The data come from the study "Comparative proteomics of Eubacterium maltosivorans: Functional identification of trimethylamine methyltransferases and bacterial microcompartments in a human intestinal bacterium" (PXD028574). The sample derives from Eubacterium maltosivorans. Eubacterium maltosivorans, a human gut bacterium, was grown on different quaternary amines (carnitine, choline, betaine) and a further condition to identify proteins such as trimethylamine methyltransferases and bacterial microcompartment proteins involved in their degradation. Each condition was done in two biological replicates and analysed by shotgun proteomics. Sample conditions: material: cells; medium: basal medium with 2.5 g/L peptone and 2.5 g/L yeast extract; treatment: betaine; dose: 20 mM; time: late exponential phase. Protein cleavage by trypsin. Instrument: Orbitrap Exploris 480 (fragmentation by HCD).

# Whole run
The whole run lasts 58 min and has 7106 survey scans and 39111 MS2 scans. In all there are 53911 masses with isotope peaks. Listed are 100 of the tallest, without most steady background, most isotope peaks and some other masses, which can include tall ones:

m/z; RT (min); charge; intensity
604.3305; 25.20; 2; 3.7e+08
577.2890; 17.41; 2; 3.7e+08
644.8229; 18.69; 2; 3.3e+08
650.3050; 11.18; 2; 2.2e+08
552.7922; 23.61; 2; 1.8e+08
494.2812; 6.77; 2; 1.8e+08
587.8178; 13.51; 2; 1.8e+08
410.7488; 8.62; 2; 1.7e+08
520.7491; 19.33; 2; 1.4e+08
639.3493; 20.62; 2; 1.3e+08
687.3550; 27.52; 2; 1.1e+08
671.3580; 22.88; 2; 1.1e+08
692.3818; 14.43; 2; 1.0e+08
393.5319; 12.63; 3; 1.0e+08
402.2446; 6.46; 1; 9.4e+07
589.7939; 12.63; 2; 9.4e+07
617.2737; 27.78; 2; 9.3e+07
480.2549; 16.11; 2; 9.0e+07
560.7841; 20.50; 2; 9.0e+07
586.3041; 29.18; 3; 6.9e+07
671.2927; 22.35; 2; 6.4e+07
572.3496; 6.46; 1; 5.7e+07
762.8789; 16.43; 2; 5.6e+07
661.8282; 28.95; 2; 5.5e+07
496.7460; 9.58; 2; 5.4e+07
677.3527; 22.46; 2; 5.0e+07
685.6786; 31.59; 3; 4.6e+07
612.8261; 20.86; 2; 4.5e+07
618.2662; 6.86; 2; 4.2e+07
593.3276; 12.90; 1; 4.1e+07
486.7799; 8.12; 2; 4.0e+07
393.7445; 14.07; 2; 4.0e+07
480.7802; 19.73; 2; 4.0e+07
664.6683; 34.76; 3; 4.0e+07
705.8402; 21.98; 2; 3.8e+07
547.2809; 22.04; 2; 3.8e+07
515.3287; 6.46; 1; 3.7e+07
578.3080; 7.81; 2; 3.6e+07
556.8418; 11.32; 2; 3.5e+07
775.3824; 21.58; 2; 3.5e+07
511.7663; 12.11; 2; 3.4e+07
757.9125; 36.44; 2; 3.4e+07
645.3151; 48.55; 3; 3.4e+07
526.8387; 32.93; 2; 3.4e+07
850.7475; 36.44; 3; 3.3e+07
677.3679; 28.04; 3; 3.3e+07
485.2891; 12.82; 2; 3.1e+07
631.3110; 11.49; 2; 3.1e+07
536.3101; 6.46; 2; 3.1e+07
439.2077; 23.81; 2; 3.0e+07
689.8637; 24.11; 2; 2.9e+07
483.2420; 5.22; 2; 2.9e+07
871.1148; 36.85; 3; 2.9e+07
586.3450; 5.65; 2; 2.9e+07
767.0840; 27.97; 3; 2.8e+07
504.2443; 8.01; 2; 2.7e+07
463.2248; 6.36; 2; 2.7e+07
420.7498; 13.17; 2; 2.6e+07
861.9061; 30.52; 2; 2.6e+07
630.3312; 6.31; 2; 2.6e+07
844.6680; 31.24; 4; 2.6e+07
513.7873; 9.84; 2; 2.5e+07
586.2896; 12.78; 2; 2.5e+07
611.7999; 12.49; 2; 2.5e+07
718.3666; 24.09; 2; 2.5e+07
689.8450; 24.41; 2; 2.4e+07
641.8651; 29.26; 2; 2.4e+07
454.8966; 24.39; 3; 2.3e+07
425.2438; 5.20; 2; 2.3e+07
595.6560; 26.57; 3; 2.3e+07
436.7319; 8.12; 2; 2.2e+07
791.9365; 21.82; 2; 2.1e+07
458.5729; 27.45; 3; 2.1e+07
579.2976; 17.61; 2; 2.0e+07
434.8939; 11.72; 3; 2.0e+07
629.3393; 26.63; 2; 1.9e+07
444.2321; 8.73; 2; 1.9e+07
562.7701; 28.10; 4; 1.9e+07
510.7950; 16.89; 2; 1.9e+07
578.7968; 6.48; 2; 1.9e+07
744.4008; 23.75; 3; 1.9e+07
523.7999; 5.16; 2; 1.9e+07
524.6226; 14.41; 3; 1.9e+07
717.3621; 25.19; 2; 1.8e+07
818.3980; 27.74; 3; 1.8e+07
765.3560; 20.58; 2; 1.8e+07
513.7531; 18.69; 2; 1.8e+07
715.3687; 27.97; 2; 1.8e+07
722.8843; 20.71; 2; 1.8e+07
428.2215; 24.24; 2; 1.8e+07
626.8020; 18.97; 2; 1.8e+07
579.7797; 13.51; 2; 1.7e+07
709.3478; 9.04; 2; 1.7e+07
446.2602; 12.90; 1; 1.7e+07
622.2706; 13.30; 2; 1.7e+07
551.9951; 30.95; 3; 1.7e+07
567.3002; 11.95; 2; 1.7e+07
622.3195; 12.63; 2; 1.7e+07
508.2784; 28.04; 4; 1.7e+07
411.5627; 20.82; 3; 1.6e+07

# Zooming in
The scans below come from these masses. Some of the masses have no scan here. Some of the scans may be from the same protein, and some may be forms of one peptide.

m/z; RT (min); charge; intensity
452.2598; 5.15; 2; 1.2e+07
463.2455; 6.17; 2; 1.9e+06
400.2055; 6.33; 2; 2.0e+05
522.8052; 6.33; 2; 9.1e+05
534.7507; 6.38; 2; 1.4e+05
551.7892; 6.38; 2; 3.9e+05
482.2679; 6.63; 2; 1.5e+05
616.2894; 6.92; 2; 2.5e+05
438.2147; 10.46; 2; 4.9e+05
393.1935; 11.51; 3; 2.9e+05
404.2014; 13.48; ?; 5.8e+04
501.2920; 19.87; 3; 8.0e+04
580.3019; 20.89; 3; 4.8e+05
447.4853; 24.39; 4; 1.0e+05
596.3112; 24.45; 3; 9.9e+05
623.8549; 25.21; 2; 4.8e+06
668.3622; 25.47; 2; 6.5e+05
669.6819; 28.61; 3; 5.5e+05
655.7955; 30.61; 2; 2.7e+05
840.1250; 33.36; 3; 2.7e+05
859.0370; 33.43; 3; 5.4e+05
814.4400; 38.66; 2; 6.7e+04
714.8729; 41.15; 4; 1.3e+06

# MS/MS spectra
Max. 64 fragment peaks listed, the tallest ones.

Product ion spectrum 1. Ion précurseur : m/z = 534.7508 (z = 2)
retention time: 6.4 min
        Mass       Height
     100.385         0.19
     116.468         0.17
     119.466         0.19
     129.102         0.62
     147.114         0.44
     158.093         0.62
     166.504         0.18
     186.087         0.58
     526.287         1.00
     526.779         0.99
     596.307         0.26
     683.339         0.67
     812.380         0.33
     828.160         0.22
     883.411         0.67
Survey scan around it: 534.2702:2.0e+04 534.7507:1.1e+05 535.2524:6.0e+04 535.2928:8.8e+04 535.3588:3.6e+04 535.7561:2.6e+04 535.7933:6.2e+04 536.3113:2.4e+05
Assignment: NAAESGGSFTK 99%
From: Knotted carbamoyltransferase YgeW (ygeW, A0A2A5TGF1)
What each peak is:
- 147.11: y1
- 596.31: y6
- 683.34: y7
- 812.38: y8
- 883.41: y9
- 186.09: b2
- 129.10: y1-H2O
- 158.09: a2

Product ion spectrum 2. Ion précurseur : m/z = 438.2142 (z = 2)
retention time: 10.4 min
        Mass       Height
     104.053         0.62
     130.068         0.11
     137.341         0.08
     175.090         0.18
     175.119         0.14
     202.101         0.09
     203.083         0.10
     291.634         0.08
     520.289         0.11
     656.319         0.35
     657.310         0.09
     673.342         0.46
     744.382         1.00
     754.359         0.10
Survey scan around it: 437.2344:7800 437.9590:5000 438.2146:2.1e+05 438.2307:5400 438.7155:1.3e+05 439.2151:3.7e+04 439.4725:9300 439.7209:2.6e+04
Assignment: MAHTM[Oxidation]IR 90%
From: Aldoketomutase (gloA, A0A4P9C6D6)
What each peak is:
- 175.12: y1
- 673.34: y5
- 744.38: y6
- 203.08: b2
- 656.32: y5-NH3
- 175.09: a2
- 104.05: immonium M

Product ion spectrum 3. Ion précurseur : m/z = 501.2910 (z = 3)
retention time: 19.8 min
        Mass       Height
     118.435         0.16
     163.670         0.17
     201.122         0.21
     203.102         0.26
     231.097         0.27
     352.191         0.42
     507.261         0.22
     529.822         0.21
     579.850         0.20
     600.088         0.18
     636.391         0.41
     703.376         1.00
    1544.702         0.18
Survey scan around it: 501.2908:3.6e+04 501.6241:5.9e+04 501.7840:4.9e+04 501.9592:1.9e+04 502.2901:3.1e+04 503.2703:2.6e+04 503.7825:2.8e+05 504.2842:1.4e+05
Assignment: TELTLNALKNKEK 60%
From: V-type ATP synthase subunit E (CPZ25_003365, A0A4P9C4W3), if the peptide is right
What each peak is:
- 579.85: y10++
- 636.39: y11++
- 231.10: b2
- 203.10: a2

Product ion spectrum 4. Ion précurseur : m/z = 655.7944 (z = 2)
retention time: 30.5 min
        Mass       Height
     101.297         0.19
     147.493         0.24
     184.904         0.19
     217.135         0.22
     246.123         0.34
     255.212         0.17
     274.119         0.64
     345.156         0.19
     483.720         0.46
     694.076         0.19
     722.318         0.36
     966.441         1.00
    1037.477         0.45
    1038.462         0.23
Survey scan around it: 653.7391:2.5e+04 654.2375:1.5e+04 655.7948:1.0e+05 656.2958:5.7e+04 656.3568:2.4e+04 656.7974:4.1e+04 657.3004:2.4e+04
Assignment: SWAPFSAMEER 90%
From: Knotted carbamoyltransferase YgeW (ygeW, A0A2A5TGF1)
What each peak is:
- 722.32: y6
- 966.44: y8
- 483.72: y8++
- 1037.48: y9
- 274.12: b2
- 345.16: b3
- 246.12: a2

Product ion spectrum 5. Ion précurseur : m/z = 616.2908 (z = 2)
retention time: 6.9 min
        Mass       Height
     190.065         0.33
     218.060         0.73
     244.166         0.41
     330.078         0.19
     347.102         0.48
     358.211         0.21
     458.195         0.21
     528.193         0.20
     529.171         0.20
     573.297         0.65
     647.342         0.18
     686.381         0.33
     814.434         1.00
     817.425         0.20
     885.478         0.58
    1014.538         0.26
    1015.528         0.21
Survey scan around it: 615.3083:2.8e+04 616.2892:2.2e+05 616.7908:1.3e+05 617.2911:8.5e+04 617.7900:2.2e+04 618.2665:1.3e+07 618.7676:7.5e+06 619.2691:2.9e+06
Assignment: NCEAGAISQNPK 99%
From: 4Fe-4S dicluster domain-containing protein (CPZ25_018335, A0A4P9CC56)
What each peak is:
- 244.17: y2
- 358.21: y3
- 573.30: y5
- 686.38: y6
- 814.43: y8
- 885.48: y9
- 1014.54: y10
- 218.06: b2
- 347.10: b3
- 330.08: b3-NH3
- 528.19: b6-H2O
- 529.17: b6-NH3
- 190.07: a2

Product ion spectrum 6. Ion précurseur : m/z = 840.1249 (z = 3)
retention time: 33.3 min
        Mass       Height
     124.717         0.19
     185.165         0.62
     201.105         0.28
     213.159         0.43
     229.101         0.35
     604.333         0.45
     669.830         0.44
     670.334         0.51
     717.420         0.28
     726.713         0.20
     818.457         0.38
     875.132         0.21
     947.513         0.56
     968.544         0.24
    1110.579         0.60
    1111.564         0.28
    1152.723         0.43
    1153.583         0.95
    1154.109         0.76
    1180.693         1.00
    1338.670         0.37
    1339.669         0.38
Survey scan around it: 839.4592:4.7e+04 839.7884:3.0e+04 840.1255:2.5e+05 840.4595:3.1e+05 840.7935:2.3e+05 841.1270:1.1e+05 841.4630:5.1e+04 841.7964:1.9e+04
Assignment: VLSTVGRPVGTLPMYETLSVAEAK 90%
From: Phosphomethylpyrimidine synthase (CPZ25_011275, A0A4P9CAQ1)
What each peak is:
- 604.33: y6
- 717.42: y7
- 818.46: y8
- 947.51: y9
- 1110.58: y10
- 1338.67: y12
- 669.83: y12++
- 213.16: b2
- 1180.69: b12
- 201.11: y4-NH3++
- 185.17: a2
- 1152.72: a12
- 229.10: internal PM
- 670.33: y12++ isotope
- 1339.67: y12 isotope

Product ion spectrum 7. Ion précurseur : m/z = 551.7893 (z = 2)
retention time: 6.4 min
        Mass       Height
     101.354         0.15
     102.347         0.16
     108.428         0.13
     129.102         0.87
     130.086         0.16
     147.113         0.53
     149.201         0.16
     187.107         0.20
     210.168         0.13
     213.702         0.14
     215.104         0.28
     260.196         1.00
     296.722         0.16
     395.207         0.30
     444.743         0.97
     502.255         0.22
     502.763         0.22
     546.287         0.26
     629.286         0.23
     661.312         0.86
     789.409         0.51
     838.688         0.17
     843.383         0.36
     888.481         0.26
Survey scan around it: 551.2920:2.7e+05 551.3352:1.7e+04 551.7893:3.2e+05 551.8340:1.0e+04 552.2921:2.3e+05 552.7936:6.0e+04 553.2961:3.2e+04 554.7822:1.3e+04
Assignment: VDVKDNGDLK 99%
From: 4Fe-4S dicluster domain-containing protein (CPZ25_018335, A0A4P9CC56)
What each peak is:
- 147.11: y1
- 260.20: y2
- 546.29: y5
- 661.31: y6
- 789.41: y7
- 395.21: y7++
- 888.48: y8
- 444.74: y8++
- 502.26: y9++
- 215.10: b2
- 843.38: b8
- 129.10: y1-H2O
- 130.09: y1-NH3
- 187.11: a2

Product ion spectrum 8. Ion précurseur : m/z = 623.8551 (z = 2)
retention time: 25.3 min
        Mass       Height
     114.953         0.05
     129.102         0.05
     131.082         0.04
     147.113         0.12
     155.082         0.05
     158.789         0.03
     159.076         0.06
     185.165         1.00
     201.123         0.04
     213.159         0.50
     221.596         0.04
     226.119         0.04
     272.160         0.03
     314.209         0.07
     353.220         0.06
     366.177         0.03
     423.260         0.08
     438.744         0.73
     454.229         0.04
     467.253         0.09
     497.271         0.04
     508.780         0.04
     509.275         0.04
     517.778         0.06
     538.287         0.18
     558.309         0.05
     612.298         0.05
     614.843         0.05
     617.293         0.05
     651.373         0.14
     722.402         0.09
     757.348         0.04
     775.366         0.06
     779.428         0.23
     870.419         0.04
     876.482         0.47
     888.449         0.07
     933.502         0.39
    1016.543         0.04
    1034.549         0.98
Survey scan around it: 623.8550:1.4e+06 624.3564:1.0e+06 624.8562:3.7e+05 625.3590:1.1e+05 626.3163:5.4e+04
Assignment: LVTGPGAIDYIK 99%
From: Alcohol dehydrogenase (CPZ25_017555, A0A4P9CBM2)
What each peak is:
- 147.11: y1
- 423.26: y3
- 538.29: y4
- 651.37: y5
- 722.40: y6
- 779.43: y7
- 876.48: y8
- 438.74: y8++
- 933.50: y9
- 467.25: y9++
- 1034.55: y10
- 517.78: y10++
- 213.16: b2
- 314.21: b3
- 129.10: y1-H2O
- 1016.54: y10-H2O
- 558.31: y11-H2O++
- 353.22: b4-H2O
- 185.17: a2
- 614.84: parent-H2O++
- 131.08: internal TG-CO
- 155.08: internal GP
- 159.08: internal TG
- 201.12: internal VT
- 226.12: internal PGA
- 454.23: internal PGAID
- 617.29: internal PGAIDY

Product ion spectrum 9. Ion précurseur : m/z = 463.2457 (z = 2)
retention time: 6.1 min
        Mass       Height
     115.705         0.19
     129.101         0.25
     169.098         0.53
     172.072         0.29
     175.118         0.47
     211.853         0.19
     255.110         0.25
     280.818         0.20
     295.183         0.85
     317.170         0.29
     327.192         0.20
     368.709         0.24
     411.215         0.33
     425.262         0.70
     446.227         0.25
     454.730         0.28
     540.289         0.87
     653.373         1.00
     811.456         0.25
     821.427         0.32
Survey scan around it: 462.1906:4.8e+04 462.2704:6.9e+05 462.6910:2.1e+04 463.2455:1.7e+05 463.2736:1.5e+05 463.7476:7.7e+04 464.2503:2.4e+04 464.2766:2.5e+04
Assignment: NGTIDHIR 99%
From: Alcohol dehydrogenase (CPZ25_017555, A0A4P9CBM2)
What each peak is:
- 175.12: y1
- 425.26: y3
- 540.29: y4
- 653.37: y5
- 327.19: y5++
- 811.46: y7
- 172.07: b2
- 368.71: y6-H2O++
- 255.11: b3-H2O
- 454.73: parent-NH3++

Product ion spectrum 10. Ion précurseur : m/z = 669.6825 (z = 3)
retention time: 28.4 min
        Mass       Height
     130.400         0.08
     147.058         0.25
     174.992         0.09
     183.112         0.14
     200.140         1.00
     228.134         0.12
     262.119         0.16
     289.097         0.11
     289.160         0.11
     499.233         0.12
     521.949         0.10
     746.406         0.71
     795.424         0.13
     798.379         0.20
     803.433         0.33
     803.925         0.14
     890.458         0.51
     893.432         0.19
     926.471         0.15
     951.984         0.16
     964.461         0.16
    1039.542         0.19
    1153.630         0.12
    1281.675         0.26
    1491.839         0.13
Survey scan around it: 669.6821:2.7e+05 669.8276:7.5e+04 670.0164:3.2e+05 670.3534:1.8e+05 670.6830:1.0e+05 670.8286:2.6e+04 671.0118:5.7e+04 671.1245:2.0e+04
Assignment: unidentified

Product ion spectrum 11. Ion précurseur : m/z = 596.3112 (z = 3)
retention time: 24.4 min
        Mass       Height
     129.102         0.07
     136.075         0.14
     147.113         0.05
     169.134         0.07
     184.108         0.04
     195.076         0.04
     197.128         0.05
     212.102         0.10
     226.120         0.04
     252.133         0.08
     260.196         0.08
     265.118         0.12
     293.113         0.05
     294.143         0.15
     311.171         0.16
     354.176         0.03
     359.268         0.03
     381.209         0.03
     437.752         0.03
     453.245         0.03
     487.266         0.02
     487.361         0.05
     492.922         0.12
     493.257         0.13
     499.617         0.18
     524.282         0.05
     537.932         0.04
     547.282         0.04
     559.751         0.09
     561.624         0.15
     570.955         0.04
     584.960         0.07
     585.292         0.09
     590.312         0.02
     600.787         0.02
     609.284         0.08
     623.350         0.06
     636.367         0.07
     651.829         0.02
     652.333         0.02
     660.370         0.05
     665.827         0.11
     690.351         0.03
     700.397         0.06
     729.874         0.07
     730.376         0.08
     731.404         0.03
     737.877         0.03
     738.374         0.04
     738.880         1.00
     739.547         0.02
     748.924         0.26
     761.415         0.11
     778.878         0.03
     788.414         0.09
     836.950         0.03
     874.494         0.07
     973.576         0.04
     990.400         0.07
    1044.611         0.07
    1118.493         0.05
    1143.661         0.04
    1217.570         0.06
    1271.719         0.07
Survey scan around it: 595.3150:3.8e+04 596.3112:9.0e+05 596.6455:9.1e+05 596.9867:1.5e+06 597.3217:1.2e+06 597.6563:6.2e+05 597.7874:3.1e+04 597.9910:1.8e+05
Assignment: NPVPMTREEMDKVLK 99%
From: Alcohol dehydrogenase (CPZ25_017555, A0A4P9CBM2)
What each peak is:
- 147.11: y1
- 260.20: y2
- 359.27: y3
- 487.36: y4
- 690.35: y11++
- 738.88: y12++
- 492.92: y12+++
- 788.41: y13++
- 836.95: y14++
- 212.10: b2
- 311.17: b3
- 129.10: y1-H2O
- 729.87: y12-H2O++
- 730.38: y12-NH3++
- 195.08: b2-NH3
- 294.14: b3-NH3
- 184.11: a2
- 590.31: parent-H2O+++
- 493.26: y12+++ isotope
Apparently also in the isolation window: YEPQGAVAVITIDREK (3+), giving b2 293.11, y4 547.28, y5 660.37, y6 761.42, y7 874.49

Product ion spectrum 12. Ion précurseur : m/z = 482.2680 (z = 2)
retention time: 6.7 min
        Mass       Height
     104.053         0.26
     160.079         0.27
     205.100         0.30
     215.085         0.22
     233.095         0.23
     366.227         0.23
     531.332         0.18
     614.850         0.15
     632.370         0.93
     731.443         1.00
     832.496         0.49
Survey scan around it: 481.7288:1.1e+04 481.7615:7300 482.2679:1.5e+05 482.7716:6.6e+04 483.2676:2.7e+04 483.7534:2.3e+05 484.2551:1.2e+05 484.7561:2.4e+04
Assignment: MTVTEVKR 99%
From: DNA 3'-5' helicase (addA, A0A4P9CBD6)
What each peak is:
- 531.33: y4
- 632.37: y5
- 731.44: y6
- 366.23: y6++
- 832.50: y7
- 233.10: b2
- 215.09: b2-H2O
- 205.10: a2
- 104.05: immonium M

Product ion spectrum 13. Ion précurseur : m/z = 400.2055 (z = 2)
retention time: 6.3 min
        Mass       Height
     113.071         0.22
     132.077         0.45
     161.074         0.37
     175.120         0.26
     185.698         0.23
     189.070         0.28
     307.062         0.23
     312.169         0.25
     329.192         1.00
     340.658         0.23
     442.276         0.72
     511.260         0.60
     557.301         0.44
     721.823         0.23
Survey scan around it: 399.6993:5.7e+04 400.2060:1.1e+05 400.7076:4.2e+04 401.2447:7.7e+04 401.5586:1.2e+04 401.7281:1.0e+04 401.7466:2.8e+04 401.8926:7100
Assignment: NQDLPGR 90%
From: Precorrin-6y C5,15-methyltransferase (Decarboxylating) subunit CbiE (cbiE, A0A4P9CDD9)
What each peak is:
- 175.12: y1
- 329.19: y3
- 442.28: y4
- 557.30: y5
- 312.17: y3-NH3

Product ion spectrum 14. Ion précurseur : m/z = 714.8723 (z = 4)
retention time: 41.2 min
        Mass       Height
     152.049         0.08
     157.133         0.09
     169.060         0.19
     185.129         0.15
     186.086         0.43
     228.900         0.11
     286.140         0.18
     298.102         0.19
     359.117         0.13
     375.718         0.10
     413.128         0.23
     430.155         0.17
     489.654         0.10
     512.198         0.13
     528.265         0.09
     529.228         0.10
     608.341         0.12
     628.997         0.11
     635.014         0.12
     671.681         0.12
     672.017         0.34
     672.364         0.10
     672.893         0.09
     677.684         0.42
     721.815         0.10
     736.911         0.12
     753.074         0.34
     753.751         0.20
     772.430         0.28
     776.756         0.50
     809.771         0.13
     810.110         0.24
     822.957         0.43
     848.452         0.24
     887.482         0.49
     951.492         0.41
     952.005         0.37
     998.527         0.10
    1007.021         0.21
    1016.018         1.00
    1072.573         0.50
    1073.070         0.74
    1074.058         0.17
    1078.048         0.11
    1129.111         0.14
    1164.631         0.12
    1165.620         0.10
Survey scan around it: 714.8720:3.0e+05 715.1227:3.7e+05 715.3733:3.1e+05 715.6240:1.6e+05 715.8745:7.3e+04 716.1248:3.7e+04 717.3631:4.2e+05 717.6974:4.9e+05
Assignment: ANEDVALIEQETAEKVQSSVAAIERR 90%
From: V-type ATP synthase subunit E (CPZ25_003365, A0A4P9C4W3)
What each peak is:
- 608.34: y11++
- 736.91: y13++
- 772.43: y14++
- 822.96: y15++
- 887.48: y16++
- 951.49: y17++
- 1016.02: y18++
- 677.68: y18+++
- 1072.57: y19++
- 1129.11: y20++
- 753.07: y20+++
- 1164.63: y21++
- 776.76: y21+++
- 809.77: y22+++
- 186.09: b2
- 430.16: b4
- 529.23: b5
- 1007.02: y18-H2O++
- 169.06: b2-NH3
- 298.10: b3-NH3
- 413.13: b4-NH3
- 512.20: b5-NH3
- 157.13: internal AL-CO
- 185.13: internal AL
- 286.14: internal DVA
- 359.12: internal NED
- 810.11: y22+++ isotope
- 1073.07: y19++ isotope

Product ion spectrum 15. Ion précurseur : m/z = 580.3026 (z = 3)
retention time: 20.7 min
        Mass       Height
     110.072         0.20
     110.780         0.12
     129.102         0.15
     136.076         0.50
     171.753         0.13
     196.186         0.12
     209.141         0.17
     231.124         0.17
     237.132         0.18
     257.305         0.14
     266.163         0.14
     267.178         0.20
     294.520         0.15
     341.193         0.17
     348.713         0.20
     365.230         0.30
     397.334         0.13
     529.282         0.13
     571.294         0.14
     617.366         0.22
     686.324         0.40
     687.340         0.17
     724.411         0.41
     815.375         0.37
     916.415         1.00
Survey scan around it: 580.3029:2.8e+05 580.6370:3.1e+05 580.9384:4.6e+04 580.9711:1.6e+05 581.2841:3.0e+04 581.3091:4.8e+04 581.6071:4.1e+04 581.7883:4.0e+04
Assignment: KHVPVYVTEDMVGHK 99%
From: Small ribosomal subunit protein uS19 (rpsS, A0A4P9CAB9)
What each peak is:
- 341.19: y3
- 571.29: y5
- 686.32: y6
- 815.38: y7
- 916.42: y8
- 266.16: b2
- 365.23: b3
- 724.41: b6
- 129.10: y1-H2O
- 209.14: internal HV-CO
- 237.13: internal HV
- 110.07: immonium H
- 136.08: immonium Y

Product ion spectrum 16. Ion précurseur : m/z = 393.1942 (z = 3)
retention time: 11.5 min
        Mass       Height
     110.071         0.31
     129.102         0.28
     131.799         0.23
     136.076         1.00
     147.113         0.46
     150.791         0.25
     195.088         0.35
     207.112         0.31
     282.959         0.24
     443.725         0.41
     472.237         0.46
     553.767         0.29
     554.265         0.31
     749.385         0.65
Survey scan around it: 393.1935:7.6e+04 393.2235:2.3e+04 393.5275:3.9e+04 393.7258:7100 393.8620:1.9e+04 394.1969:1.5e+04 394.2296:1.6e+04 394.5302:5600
Assignment: AYGHDLSC[Propionamide]IK 70%
From: 4Fe-4S dicluster domain-containing protein (CPZ25_018335, A0A4P9CC56), if the peptide is right
What each peak is:
- 147.11: y1
- 749.39: y6
- 443.73: y7++
- 472.24: y8++
- 553.77: y9++
- 129.10: y1-H2O
- 207.11: a2
- 195.09: internal GH
- 110.07: immonium H
- 136.08: immonium Y
- 554.27: y9++ isotope

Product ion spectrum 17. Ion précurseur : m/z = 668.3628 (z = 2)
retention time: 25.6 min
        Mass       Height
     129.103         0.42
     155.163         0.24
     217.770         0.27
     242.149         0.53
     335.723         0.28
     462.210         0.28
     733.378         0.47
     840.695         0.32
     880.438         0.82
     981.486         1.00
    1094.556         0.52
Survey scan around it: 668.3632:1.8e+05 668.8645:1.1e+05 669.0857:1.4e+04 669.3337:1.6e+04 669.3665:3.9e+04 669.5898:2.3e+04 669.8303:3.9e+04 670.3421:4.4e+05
Assignment: AAVITFTEENIK 90%
From: Alcohol dehydrogenase (CPZ25_017555, A0A4P9CBM2)
What each peak is:
- 733.38: y6
- 880.44: y7
- 981.49: y8
- 242.15: b3
- 129.10: y1-H2O

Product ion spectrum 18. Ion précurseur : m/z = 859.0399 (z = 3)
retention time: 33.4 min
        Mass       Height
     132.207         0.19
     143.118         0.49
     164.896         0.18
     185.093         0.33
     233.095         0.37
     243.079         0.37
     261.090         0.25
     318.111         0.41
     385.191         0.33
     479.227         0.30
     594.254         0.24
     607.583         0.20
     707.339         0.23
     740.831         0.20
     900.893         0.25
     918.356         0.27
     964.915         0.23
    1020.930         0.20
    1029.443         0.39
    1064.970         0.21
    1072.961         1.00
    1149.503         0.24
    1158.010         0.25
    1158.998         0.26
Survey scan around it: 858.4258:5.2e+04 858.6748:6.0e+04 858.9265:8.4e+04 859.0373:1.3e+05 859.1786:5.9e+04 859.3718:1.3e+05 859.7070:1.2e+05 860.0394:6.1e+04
Assignment: EMGISEEDFNSHYESLLDNSMK 90%
From: Alcohol dehydrogenase (CPZ25_017555, A0A4P9CBM2)
What each peak is:
- 479.23: y4
- 594.25: y5
- 707.34: y6
- 964.92: y16++
- 1029.44: y17++
- 1072.96: y18++
- 1158.01: y20++
- 261.09: b2
- 318.11: b3
- 1020.93: y17-NH3++
- 1149.50: y20-NH3++
- 243.08: b2-H2O
- 233.10: a2

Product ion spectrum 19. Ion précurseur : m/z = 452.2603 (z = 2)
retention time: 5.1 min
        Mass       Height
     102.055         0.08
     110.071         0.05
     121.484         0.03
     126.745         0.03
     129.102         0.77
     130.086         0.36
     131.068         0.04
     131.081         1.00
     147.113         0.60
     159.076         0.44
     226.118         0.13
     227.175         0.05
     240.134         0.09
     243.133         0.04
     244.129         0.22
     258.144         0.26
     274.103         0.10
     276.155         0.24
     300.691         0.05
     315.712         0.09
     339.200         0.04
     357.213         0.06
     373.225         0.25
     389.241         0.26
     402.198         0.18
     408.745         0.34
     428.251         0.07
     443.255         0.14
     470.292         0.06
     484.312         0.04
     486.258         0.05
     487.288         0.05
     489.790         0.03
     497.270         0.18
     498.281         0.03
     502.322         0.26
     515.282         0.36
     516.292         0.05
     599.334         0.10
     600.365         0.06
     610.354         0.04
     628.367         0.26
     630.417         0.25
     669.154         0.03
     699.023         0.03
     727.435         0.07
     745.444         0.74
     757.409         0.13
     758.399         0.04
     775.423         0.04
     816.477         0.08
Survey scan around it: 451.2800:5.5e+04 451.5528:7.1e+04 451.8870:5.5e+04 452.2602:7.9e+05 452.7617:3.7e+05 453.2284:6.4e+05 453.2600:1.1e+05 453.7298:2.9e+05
Assignment: SADKIIEK 99%
From: V-type ATP synthase subunit E (CPZ25_003365, A0A4P9C4W3)
What each peak is:
- 147.11: y1
- 276.16: y2
- 389.24: y3
- 502.32: y4
- 630.42: y5
- 315.71: y5++
- 745.44: y6
- 373.23: y6++
- 816.48: y7
- 408.75: y7++
- 159.08: b2
- 274.10: b3
- 402.20: b4
- 515.28: b5
- 258.14: b5++
- 628.37: b6
- 757.41: b7
- 129.10: y1-H2O
- 130.09: y1-NH3
- 484.31: y4-H2O
- 727.44: y6-H2O
- 497.27: b5-H2O
- 610.35: b6-H2O
- 131.08: a2
- 487.29: a5
- 443.26: parent-H2O++
- 227.18: internal II
- 243.13: internal IE
- 244.13: internal DK
- 357.21: internal DKI
- 428.25: internal ADKI
- 102.06: immonium E

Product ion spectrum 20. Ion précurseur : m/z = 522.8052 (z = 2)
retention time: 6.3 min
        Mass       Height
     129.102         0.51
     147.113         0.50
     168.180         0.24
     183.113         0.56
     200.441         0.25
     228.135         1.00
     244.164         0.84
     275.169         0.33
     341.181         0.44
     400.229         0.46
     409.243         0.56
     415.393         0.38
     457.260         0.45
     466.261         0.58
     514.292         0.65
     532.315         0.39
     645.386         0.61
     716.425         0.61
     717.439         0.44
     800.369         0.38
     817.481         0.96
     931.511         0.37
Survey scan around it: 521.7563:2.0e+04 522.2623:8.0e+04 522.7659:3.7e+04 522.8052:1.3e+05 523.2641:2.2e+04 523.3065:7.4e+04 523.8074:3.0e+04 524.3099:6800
Assignment: LNTALKEAGK 99%
From: V-type ATP synthase subunit E (CPZ25_003365, A0A4P9C4W3)
What each peak is:
- 147.11: y1
- 275.17: y3
- 532.32: y5
- 645.39: y6
- 716.43: y7
- 817.48: y8
- 409.24: y8++
- 931.51: y9
- 466.26: y9++
- 228.14: b2
- 129.10: y1-H2O
- 457.26: y9-H2O++
- 514.29: parent-NH3++

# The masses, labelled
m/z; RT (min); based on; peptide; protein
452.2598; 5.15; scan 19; SADKIIEK; V-type ATP synthase subunit E (A0A4P9C4W3)
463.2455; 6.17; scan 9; NGTIDHIR; Alcohol dehydrogenase (A0A4P9CBM2)
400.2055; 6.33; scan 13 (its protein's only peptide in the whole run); NQDLPGR; cbiE (rests on one peptide)
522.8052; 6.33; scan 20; LNTALKEAGK; V-type ATP synthase subunit E (A0A4P9C4W3)
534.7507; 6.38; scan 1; NAAESGGSFTK; ygeW
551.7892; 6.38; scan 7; VDVKDNGDLK; 4Fe-4S dicluster domain-containing protein (A0A4P9CC56)
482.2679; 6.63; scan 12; MTVTEVKR; addA
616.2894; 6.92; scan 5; NCEAGAISQNPK; 4Fe-4S dicluster domain-containing protein (A0A4P9CC56)
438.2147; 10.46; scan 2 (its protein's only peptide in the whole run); MAHTM[Oxidation]IR; gloA (rests on one peptide)
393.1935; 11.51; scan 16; AYGHDLSC[Propionamide]IK (uncertain); 4Fe-4S dicluster domain-containing protein (A0A4P9CC56), if the peptide is right
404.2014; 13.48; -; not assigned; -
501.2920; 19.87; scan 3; TELTLNALKNKEK (uncertain); V-type ATP synthase subunit E (A0A4P9C4W3), if the peptide is right
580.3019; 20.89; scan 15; KHVPVYVTEDMVGHK; rpsS
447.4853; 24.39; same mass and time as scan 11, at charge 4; NPVPMTREEMDKVLK; Alcohol dehydrogenase (A0A4P9CBM2)
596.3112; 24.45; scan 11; NPVPMTREEMDKVLK; Alcohol dehydrogenase (A0A4P9CBM2)
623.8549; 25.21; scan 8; LVTGPGAIDYIK; Alcohol dehydrogenase (A0A4P9CBM2)
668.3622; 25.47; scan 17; AAVITFTEENIK; Alcohol dehydrogenase (A0A4P9CBM2)
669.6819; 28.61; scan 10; not assigned; -
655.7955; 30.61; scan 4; SWAPFSAMEER; ygeW
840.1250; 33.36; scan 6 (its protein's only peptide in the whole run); VLSTVGRPVGTLPMYETLSVAEAK; Phosphomethylpyrimidine synthase (A0A4P9CAQ1) (rests on one peptide)
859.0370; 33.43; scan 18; EMGISEEDFNSHYESLLDNSMK; Alcohol dehydrogenase (A0A4P9CBM2)
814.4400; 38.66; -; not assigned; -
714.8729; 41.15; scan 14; ANEDVALIEQETAEKVQSSVAAIERR; V-type ATP synthase subunit E (A0A4P9C4W3)

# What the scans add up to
- Scans 1 and 4: 2 peptides of Knotted carbamoyltransferase YgeW (ygeW, A0A2A5TGF1). These scans cover residues 244-254 and 272-282 of its 399 residues.
- Scans 5 and 7: 2 peptides of 4Fe-4S dicluster domain-containing protein (CPZ25_018335, A0A4P9CC56). These scans cover residues 41-50 and 63-74 of its 131 residues. Scan 16 may belong here too.
- Scans 8, 9, 11, 17 and 18: 5 peptides of Alcohol dehydrogenase (CPZ25_017555, A0A4P9CBM2). These scans cover residues 11-22, 41-48, 147-158, 329-350 and 356-370 of its 379 residues.
- Scans 14, 19 and 20: 3 peptides of V-type ATP synthase subunit E (CPZ25_003365, A0A4P9C4W3). These scans cover residues 2-9, 14-39 and 138-147 of its 201 residues. Scan 3 may belong here too.